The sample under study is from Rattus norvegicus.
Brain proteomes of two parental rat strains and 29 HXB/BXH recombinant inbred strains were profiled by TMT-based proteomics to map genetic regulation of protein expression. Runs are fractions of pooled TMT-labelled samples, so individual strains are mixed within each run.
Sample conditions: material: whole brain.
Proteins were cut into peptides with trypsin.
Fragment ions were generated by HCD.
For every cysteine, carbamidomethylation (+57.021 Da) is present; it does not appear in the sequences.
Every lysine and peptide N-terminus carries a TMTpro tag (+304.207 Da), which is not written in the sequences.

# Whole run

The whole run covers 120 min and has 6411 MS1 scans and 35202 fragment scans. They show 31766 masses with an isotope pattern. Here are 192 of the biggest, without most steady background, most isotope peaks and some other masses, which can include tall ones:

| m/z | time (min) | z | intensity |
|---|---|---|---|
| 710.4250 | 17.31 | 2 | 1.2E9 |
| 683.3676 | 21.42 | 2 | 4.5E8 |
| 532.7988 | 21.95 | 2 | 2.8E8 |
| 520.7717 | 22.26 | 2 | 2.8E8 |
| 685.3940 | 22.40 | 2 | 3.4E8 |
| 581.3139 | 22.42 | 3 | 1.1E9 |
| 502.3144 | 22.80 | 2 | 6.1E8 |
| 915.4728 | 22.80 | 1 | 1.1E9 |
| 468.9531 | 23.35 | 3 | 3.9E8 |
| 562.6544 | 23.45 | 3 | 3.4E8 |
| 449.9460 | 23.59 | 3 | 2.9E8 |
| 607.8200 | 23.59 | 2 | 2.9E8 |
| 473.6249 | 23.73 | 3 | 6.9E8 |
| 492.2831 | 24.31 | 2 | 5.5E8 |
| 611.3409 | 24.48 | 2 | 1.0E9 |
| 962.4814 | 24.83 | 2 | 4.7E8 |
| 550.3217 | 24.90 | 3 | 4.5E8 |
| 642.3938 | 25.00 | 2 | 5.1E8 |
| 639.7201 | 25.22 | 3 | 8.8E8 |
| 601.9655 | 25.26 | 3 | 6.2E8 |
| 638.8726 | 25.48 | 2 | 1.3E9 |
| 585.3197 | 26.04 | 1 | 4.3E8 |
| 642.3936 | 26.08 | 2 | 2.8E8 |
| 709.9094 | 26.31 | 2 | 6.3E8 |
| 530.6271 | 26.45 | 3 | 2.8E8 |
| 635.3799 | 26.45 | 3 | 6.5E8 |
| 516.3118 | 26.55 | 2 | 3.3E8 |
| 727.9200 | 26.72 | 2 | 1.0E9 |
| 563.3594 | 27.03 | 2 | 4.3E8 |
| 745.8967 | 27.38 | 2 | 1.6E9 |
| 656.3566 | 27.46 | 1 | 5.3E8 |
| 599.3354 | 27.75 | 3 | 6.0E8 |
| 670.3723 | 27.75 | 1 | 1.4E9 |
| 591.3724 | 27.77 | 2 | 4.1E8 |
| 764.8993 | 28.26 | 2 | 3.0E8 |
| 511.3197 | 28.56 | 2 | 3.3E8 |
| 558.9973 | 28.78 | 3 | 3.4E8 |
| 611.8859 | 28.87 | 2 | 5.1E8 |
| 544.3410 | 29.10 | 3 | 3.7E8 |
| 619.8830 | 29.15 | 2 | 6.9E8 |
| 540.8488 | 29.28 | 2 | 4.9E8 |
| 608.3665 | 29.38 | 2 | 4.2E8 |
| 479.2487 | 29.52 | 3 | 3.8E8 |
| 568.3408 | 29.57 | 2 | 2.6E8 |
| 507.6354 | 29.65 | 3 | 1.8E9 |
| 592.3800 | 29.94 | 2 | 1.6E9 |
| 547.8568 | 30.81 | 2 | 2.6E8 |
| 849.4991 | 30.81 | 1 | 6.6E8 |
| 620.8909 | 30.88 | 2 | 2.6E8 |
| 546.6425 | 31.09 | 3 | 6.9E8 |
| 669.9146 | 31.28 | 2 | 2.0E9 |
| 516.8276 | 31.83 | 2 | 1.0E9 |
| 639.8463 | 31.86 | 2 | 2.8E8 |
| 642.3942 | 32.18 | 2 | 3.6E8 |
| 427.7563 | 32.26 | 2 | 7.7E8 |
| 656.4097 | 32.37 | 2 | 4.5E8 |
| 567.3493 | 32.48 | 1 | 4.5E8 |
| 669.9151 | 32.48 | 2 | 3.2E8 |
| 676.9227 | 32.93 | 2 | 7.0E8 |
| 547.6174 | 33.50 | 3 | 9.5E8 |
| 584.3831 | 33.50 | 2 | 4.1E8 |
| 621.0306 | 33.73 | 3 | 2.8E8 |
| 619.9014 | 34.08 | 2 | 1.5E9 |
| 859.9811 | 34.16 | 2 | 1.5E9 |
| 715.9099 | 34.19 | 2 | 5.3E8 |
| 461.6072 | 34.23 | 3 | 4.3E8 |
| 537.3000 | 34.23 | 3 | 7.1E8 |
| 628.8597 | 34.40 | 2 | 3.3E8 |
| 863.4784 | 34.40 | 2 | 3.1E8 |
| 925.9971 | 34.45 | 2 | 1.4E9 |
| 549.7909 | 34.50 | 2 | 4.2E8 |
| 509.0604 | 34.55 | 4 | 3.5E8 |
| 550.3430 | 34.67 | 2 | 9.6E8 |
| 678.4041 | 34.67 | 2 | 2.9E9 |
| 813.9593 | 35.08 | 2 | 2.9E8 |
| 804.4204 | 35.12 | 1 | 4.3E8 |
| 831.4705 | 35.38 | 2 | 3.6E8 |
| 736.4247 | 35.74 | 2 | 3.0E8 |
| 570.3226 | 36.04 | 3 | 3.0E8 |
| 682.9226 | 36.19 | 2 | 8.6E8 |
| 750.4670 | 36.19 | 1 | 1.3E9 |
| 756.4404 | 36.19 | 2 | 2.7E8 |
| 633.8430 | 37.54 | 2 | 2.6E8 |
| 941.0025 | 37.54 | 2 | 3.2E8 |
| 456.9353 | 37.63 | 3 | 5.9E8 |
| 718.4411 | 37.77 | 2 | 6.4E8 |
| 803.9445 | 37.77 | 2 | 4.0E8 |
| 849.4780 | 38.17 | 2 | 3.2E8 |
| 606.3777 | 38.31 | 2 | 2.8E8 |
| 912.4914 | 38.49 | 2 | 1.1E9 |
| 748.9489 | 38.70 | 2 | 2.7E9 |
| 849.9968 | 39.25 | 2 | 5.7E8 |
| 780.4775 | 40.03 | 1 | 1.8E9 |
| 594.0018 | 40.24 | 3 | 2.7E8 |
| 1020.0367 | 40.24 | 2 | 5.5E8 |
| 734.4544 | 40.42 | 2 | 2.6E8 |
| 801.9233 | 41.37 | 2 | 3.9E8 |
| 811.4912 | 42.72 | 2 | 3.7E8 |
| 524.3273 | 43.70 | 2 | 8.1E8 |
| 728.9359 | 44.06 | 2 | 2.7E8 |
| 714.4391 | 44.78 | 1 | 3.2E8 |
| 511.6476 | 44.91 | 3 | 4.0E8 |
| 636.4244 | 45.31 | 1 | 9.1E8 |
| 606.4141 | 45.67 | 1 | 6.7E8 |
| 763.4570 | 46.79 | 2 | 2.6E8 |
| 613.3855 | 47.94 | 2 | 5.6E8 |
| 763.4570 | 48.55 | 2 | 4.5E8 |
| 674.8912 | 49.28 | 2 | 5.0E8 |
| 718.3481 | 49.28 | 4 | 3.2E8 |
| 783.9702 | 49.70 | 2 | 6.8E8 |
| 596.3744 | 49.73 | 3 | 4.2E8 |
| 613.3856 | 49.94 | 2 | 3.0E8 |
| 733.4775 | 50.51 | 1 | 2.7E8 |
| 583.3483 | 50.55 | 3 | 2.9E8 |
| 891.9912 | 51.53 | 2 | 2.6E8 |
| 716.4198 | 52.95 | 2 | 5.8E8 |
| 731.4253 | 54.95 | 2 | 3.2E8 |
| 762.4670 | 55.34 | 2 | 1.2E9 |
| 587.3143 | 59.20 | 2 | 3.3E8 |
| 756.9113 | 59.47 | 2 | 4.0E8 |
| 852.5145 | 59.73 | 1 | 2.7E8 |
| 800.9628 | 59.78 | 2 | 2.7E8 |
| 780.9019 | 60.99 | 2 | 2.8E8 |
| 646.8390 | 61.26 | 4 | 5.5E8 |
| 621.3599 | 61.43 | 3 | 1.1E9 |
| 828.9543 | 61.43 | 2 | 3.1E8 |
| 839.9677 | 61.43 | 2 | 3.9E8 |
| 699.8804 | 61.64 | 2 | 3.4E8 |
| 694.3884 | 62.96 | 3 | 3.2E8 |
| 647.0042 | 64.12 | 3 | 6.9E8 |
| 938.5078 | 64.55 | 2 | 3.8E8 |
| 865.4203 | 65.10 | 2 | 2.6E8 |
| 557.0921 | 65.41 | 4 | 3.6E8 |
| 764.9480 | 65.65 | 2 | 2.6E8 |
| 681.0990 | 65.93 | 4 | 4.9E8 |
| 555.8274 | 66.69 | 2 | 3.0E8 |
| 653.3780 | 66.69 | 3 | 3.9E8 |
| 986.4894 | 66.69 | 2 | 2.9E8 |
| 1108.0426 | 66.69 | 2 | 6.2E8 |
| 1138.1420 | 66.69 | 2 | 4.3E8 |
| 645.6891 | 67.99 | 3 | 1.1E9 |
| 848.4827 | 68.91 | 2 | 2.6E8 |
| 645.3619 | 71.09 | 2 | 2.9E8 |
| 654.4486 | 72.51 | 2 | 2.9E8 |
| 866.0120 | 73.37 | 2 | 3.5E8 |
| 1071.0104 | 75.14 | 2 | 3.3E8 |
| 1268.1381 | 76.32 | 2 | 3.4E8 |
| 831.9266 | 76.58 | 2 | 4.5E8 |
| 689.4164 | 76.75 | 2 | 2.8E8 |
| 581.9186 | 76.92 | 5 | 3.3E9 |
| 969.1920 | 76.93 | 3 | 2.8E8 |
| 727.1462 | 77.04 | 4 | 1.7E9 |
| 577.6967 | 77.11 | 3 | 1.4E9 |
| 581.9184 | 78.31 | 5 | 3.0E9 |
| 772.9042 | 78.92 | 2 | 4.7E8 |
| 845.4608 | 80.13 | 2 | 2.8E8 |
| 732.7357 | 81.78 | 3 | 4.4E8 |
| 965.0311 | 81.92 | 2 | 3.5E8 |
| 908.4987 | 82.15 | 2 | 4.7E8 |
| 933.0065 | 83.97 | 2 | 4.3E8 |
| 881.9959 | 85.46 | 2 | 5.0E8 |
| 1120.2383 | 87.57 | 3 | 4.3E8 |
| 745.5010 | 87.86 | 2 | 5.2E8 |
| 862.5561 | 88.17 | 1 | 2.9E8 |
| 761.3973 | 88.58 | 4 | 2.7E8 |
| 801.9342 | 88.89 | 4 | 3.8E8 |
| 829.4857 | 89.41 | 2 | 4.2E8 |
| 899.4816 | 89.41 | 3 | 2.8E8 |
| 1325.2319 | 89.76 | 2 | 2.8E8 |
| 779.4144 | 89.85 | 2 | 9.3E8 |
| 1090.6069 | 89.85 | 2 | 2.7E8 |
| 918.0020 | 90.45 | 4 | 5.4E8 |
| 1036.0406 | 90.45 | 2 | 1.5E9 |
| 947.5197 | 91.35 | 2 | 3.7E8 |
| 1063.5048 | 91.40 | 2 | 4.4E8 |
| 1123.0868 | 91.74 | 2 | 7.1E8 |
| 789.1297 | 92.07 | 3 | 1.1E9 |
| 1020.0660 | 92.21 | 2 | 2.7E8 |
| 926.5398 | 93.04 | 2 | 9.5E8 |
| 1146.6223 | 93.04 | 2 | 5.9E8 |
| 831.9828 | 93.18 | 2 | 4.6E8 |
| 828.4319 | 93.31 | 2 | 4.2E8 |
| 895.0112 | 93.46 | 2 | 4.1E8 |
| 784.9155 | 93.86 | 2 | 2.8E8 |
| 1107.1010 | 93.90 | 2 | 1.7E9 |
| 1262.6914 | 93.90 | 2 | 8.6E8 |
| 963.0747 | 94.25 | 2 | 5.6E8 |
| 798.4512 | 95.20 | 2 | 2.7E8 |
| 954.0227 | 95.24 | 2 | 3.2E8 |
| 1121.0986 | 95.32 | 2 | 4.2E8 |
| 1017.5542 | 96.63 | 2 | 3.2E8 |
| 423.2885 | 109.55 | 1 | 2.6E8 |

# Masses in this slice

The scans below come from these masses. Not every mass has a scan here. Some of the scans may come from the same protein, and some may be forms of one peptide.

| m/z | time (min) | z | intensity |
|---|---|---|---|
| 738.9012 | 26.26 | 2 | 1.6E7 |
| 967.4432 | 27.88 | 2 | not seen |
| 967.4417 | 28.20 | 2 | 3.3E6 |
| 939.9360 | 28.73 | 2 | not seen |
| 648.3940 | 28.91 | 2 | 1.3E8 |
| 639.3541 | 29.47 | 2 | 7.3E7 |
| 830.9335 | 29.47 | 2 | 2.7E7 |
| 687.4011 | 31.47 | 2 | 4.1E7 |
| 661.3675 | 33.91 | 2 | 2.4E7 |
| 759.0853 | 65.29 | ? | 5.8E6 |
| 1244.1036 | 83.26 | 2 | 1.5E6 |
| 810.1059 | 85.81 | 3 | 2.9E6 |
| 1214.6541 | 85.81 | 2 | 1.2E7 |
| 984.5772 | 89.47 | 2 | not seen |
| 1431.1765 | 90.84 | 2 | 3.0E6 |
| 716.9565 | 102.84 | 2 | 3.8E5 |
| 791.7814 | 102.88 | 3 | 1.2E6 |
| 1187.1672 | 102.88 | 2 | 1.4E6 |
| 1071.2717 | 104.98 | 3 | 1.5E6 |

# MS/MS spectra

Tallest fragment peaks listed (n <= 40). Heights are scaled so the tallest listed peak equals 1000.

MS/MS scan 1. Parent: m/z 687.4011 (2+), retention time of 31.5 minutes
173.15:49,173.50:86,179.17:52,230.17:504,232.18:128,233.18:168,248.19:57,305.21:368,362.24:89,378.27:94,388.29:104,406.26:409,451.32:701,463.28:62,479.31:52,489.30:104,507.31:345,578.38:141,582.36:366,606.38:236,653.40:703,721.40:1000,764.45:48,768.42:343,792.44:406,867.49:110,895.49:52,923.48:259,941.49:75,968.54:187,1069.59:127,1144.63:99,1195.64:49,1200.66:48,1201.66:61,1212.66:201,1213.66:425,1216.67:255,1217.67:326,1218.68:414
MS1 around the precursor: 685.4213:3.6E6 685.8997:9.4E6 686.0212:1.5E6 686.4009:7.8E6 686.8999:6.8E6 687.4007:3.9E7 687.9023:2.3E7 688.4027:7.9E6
Fragment ions:
305.21,tag ion
378.27,a1
406.26,b1
451.32,y1
479.31,a2
489.30,b2-H2O
507.31,b2
578.38,a3
582.36,y2
606.38,b3
653.40,y3
721.40,b4
764.45,a5
768.42,y4
792.44,b5
867.49,y5
895.49,a6
923.48,b6
968.54,y6
Sequence: TTVDAMK - 99%

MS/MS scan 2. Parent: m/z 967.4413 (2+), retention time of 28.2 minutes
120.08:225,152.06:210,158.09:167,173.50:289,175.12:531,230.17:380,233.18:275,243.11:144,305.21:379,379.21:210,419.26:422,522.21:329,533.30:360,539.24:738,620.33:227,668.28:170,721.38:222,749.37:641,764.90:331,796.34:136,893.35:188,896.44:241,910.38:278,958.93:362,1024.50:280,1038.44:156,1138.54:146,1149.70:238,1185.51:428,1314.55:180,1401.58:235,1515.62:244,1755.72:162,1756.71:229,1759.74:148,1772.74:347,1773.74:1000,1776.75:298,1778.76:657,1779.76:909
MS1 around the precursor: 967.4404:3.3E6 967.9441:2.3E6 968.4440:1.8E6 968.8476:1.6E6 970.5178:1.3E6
Fragment ions:
120.08,imm F
158.09,y1-NH3
175.12,y1
243.11,internal QN
305.21,tag ion
379.21,y3
419.26,b1
522.21,y4-NH3
533.30,b2
539.24,y4
620.33,b3
668.28,y5
721.38,a4
749.37,b4
796.34,y6
893.35,y7-NH3
896.44,b5
910.38,y7
958.93,parent-NH3++
1024.50,b6
1038.44,y8
1138.54,b7
1185.51,y9
1314.55,y10
1401.58,y11
1515.62,y12
Sequence: NNSEFQNQECGFR - 99%

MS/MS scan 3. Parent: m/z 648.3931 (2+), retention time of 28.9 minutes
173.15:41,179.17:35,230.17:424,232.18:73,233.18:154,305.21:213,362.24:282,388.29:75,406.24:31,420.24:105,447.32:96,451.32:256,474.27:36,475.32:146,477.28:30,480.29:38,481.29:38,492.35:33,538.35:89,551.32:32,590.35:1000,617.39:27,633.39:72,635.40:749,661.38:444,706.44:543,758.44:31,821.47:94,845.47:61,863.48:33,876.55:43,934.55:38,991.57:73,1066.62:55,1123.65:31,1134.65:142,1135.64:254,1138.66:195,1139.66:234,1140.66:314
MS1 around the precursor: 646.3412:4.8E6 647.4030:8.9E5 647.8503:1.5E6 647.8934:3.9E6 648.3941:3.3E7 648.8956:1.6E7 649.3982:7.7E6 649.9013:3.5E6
Fragment ions:
305.21,tag ion
362.24,b1
447.32,a2
451.32,y1
475.32,b2
538.35,y2
590.35,b3
617.39,y3-H2O
633.39,a4
635.40,y3
661.38,b4
706.44,y4
758.44,b5
821.47,y5
845.47,b6
934.55,y6
Sequence: GLDAPSK - 99%

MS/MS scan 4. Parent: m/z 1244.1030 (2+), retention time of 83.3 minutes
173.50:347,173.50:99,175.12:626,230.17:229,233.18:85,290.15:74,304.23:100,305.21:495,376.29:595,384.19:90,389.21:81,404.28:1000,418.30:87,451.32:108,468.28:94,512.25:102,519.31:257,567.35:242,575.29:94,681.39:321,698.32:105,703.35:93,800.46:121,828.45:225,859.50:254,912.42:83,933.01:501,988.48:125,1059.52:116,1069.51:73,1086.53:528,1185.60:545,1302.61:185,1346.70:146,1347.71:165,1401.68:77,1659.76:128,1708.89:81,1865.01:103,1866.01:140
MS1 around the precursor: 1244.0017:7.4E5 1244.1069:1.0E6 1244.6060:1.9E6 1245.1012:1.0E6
Fragment ions:
175.12,y1
290.15,y2
305.21,tag ion
376.29,a1
384.19,internal PSAQ
389.21,y3
404.28,b1
512.25,internal PSAQQ
567.35,b2
575.29,y4
681.39,b3
698.32,internal PSAQQW
703.35,y5
800.46,a4
828.45,b4
988.48,b5
1059.52,b6
1069.51,y9-NH3
1086.53,y9
1185.60,y10
1302.61,b8
1401.68,b9
1659.76,y14
Sequence: VYNFCAQDVPSAQQWVDR - 99%

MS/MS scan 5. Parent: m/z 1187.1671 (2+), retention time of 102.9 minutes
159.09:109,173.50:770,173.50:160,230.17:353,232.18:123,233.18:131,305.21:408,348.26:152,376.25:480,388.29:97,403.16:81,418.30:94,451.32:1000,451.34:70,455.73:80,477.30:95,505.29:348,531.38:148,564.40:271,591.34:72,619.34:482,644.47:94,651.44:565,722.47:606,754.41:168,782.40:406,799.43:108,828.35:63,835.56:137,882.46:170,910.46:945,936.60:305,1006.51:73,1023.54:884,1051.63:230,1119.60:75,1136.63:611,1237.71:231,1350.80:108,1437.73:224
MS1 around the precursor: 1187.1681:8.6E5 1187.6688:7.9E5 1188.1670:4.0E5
Fragment ions:
159.09,imm W
305.21,tag ion
348.26,a1
376.25,b1
403.16,internal WDT
451.32,y1
477.30,a2
505.29,b2
564.40,y2
591.34,a3
619.34,b3
651.44,y3
722.47,y4
754.41,a4
782.40,b4
835.56,y5
882.46,a5
910.46,b5
936.60,y6
1006.51,b6-NH3
1023.54,b6
1051.63,y7
1119.60,b7-NH3
1136.63,b7
1237.71,y8
1350.80,y9
1437.73,b9
Sequence: AENYQLLWDTIASLK - 99%

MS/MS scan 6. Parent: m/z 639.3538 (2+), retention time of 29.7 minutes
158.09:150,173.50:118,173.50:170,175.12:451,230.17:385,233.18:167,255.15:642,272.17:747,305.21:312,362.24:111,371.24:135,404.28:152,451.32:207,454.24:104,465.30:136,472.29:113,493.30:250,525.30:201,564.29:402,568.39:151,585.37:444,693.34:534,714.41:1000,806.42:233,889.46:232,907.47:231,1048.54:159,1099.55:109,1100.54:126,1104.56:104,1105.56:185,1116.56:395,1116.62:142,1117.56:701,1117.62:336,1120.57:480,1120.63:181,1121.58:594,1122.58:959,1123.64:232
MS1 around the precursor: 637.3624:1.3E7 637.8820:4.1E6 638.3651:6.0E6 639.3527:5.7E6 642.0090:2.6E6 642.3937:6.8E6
Fragment ions:
158.09,y1-NH3
175.12,y1
255.15,y2-NH3
272.17,y2
305.21,tag ion
362.24,b1
371.24,y3
472.29,y4
564.29,b3
585.37,y5
693.34,b4
714.41,y6
806.42,b5
889.46,b6-H2O
907.47,b6
Sequence: GSDELTVPR - 99%

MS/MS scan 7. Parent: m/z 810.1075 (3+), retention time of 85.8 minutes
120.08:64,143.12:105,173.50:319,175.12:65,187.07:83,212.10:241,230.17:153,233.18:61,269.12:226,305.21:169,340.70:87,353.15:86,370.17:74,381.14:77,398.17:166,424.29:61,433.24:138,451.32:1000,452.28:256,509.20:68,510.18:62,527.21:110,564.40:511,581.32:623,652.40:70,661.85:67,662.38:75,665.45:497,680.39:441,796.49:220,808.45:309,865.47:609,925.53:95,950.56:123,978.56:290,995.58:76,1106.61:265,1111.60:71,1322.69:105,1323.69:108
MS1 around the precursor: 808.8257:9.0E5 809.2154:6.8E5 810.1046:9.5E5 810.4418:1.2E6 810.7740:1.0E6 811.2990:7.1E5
Fragment ions:
120.08,imm F
187.07,internal GE
212.10,internal PN
269.12,internal PNG
305.21,tag ion
398.17,internal PNGE
424.29,a1
451.32,y1
452.28,b1
527.21,internal PNGEE
564.40,y2
581.32,b2
652.40,a3
661.85,y9++
662.38,b3-H2O
665.45,y3
680.39,b3
796.49,y4
808.45,b4
865.47,b5
925.53,y5
950.56,a6
978.56,b6
1106.61,b7
1111.60,y7
1322.69,y9
1323.69,y9 isotope
Sequence: FEVQGLQPNGEEMTLK - 99%

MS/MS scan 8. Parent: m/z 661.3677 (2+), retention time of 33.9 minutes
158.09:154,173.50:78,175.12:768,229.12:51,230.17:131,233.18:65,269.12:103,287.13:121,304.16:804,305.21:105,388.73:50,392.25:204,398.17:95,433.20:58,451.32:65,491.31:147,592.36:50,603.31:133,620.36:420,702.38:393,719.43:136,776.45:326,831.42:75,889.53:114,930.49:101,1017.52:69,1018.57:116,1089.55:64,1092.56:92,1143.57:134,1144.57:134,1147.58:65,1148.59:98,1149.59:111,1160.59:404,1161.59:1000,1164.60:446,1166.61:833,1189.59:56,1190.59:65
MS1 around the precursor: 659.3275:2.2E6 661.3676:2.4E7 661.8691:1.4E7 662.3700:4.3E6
Fragment ions:
158.09,y1-NH3
175.12,y1
229.12,internal VE
287.13,y2-NH3
304.16,y2
305.21,tag ion
392.25,b1
433.20,y3
491.31,b2
592.36,a3
603.31,y5
620.36,b3
702.38,y6
719.43,b4
776.45,b5
831.42,y7
889.53,b6
930.49,y8
1018.57,b7
Sequence: SVEVGLEER - 99%

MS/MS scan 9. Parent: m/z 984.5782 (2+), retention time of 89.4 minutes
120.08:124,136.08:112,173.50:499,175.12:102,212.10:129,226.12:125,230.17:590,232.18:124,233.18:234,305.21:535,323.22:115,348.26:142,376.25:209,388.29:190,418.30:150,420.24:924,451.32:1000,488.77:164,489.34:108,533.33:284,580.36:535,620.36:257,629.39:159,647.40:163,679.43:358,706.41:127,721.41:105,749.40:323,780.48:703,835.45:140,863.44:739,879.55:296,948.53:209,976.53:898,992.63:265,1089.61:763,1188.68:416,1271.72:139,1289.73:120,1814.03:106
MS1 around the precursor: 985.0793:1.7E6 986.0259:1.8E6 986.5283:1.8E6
Fragment ions:
305.21,tag ion
420.24,b1
451.32,y1
533.33,b2
580.36,y2
620.36,b3
679.43,y3
721.41,a4
749.40,b4
780.48,y4
835.45,a5
863.44,b5
879.55,y5
948.53,a6
976.53,b6
992.63,y6
1089.61,b7
1188.68,b8
1271.72,b9-H2O
1289.73,b9
Sequence: DLSENLLVTVEK - 99%

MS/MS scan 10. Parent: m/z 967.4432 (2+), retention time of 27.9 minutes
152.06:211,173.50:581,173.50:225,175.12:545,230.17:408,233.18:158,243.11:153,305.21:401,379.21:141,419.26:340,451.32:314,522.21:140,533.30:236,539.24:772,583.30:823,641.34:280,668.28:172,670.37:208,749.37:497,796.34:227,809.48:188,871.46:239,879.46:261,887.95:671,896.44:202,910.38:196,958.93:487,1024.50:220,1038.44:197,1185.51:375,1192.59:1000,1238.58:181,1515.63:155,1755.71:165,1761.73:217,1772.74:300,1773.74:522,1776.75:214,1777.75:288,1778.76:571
Same precursor as scan 2 and at about the same time. Shared peaks include scan 2's y3, y4, y5, y6, y7, y8, y9 and y12.
Fragment ions:
175.12,y1
305.21,tag ion
379.21,y3
419.26,b1
522.21,y4-NH3
533.30,b2
539.24,y4
668.28,y5
749.37,b4
796.34,y6
896.44,b5
910.38,y7
958.93,parent-NH3++
1024.50,b6
1038.44,y8
1185.51,y9
1515.63,y12
Sequence: NNSEFQNQECGFR - 99%

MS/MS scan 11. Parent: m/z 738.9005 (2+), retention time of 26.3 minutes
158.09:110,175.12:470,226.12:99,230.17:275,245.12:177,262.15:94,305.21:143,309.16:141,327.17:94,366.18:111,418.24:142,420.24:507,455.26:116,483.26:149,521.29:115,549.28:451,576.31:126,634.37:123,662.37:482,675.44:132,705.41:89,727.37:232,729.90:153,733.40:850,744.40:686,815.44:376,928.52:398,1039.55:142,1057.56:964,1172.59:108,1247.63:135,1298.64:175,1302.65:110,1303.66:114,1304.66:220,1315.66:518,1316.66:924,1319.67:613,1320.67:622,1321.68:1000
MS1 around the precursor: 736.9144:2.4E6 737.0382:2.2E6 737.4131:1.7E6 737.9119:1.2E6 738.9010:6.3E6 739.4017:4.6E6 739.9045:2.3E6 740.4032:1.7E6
Fragment ions:
158.09,y1-NH3
175.12,y1
226.12,internal PAG
245.12,y2-NH3
262.15,y2
305.21,tag ion
327.17,internal PAGT
418.24,y4
420.24,b1
483.26,internal PAGTGV
521.29,a2
549.28,b2
576.31,y6
634.37,a3
662.37,b3
705.41,a4
727.37,y8-NH3
729.90,parent-H2O++
733.40,b4
744.40,y8
815.44,y9
928.52,y10
1039.55,y11-H2O
1057.56,y11
Sequence: DELAPAGTGVSR - 99%

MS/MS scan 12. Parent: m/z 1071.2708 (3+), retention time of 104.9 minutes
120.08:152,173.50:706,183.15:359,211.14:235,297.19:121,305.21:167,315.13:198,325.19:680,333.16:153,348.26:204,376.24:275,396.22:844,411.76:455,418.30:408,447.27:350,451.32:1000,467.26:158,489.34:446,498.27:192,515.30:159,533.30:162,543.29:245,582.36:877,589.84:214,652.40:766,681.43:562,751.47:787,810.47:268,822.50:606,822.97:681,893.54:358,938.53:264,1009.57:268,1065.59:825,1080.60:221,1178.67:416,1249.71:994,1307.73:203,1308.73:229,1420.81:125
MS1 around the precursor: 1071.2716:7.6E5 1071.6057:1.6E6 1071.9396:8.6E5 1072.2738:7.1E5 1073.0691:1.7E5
Fragment ions:
120.08,imm F
183.15,internal PI-CO
211.14,internal PI
305.21,tag ion
315.13,internal AAGD
325.19,internal PIN
333.16,internal NAF
396.22,internal APIN
418.30,b1
451.32,y1
489.34,b2
543.29,internal PINAF
582.36,y2
652.40,b3
681.43,y3
751.47,b4
810.47,y4
822.50,b5
893.54,b6
938.53,y5
1009.57,y6
1065.59,b8
1080.60,y7
1178.67,b9
1249.71,b10
1307.73,y10
1308.73,y10 isotope
1420.81,y11
Sequence: LAYVAAGDLAPINAFIGGLAAQEVMK - 99%

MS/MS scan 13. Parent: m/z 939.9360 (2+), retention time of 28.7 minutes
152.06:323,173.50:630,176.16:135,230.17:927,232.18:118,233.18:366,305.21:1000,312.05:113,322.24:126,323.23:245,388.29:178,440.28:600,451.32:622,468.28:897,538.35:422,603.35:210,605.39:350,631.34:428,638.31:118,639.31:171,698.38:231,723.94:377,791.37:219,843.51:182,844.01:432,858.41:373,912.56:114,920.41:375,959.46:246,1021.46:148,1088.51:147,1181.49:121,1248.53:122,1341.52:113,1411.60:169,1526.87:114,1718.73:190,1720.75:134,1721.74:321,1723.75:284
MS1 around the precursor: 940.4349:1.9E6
Fragment ions:
305.21,tag ion
440.28,a1
451.32,y1
468.28,b1
538.35,y2
603.35,a2
631.34,b2
698.38,y3
791.37,b3
858.41,y4
920.41,b4
959.46,y5
1021.46,b5
1088.51,y6
1181.49,b6
1248.53,y7
1341.52,b7
1411.60,y8
Sequence: YYCETCCSK - 99%

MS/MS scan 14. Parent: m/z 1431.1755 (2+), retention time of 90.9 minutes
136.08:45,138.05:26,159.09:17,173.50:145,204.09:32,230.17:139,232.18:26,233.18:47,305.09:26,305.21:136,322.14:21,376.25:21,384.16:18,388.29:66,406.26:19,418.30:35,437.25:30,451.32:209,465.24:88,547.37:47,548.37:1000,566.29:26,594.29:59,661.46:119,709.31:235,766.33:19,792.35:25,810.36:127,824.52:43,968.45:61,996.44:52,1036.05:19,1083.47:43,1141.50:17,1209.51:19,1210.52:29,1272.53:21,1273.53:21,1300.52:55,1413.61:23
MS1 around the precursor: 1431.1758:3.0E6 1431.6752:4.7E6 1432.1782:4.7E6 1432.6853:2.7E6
Fragment ions:
136.08,imm Y
159.09,imm W
305.09,internal SGC
305.21,tag ion
322.14,internal TGY
384.16,internal GYY
437.25,a1
451.32,y1
465.24,b1
548.37,y2
566.29,a2
594.29,b2
661.46,y3
709.31,b3
792.35,b4-H2O
810.36,b4
824.52,y4
968.45,a5
996.44,b5
1083.47,b6
1272.53,a8
1273.53,a8 isotope
1300.52,b8
1413.61,b9
Sequence: CEDTWSGCIMGDTGYYLPK - 99%

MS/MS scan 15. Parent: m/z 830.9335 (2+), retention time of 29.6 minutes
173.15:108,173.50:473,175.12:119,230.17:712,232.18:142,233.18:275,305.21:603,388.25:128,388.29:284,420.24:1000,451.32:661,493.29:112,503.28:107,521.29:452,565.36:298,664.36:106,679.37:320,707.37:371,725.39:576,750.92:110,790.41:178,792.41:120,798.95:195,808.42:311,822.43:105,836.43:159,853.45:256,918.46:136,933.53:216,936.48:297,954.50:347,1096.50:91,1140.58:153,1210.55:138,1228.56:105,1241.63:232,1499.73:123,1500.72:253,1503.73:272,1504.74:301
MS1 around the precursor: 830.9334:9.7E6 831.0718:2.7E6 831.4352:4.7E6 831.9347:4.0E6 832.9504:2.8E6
Fragment ions:
305.21,tag ion
420.24,b1
451.32,y1
493.29,a2
503.28,b2-H2O
521.29,b2
565.36,y2
679.37,a3
707.37,b3
725.39,y3
790.41,b4-H2O
808.42,b4
822.43,parent-NH3++
836.43,y4-NH3
853.45,y4
918.46,b5-H2O
936.48,b5
954.50,y5
1096.50,b6
1140.58,y6
1210.55,b7
1241.63,y7
Sequence: DTWTQCNK - 99%

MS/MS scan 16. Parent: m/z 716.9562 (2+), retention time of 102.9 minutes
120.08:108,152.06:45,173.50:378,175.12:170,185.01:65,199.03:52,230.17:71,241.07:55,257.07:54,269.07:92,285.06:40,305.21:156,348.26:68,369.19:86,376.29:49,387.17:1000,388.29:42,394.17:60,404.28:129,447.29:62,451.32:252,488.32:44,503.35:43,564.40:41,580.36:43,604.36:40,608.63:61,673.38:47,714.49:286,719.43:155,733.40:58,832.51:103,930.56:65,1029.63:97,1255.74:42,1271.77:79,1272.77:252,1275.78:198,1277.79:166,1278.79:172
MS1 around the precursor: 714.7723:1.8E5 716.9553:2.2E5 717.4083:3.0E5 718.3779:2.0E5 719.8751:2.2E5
Fragment ions:
175.12,y1
305.21,tag ion
376.29,a1
404.28,b1
488.32,y4
503.35,b2
714.49,y6
719.43,b4
832.51,b5
930.56,y8
1029.63,y9
Sequence: VVTDLISLIR - 99%

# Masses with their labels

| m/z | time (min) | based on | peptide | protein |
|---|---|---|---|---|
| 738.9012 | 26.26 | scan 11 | DELAPAGTGVSR | Aplp1 |
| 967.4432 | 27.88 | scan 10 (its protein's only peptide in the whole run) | NNSEFQNQECGFR | Ahi1 (rests on one peptide) |
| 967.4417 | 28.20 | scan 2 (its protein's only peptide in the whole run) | NNSEFQNQECGFR | Ahi1 (rests on one peptide) |
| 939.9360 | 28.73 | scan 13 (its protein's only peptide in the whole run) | YYCETCCSK | Usp46 (rests on one peptide) |
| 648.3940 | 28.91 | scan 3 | GLDAPSK | Srcin1 |
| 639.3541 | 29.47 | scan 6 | GSDELTVPR | Srcin1 |
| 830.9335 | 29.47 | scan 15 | DTWTQCNK | Adam22 |
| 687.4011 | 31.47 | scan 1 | TTVDAMK | Chmp5 |
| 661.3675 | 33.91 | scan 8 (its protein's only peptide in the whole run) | SVEVGLEER | Adcy5 (rests on one peptide) |
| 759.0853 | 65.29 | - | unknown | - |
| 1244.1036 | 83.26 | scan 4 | VYNFCAQDVPSAQQWVDR | Sbf1 |
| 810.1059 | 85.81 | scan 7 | FEVQGLQPNGEEMTLK | Uba1 |
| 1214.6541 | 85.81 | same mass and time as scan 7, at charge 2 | FEVQGLQPNGEEMTLK | Uba1 |
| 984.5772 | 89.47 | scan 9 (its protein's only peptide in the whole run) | DLSENLLVTVEK | Ttc39b (rests on one peptide) |
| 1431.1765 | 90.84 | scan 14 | CEDTWSGCIMGDTGYYLPK | Adam22 |
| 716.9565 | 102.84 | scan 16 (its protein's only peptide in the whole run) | VVTDLISLIR | Coil (rests on one peptide) |
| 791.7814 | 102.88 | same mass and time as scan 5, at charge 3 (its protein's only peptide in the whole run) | AENYQLLWDTIASLK | Dlg2 (rests on one peptide) |
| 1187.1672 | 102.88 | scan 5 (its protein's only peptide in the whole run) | AENYQLLWDTIASLK | Dlg2 (rests on one peptide) |
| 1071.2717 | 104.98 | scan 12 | LAYVAAGDLAPINAFIGGLAAQEVMK | Uba1 |

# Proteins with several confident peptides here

- Scans 3 and 6: 2 peptides of SRC kinase signaling inhibitor 1 (Srcin1, Q9QXY2). These scans cover residues 927-933 and 1020-1028 of its 1197 residues.
- Scans 7 and 12: 2 peptides of Ubiquitin-like modifier-activating enzyme 1 (Uba1, Q5U300). These scans cover residues 386-411 and 958-973 of its 1058 residues.
- Scans 14 and 15: 2 peptides of ADAM metallopeptidase domain 22 (Adam22, A0A8I5Y6E8). These scans cover residues 391-409 and 585-592 of its 967 residues.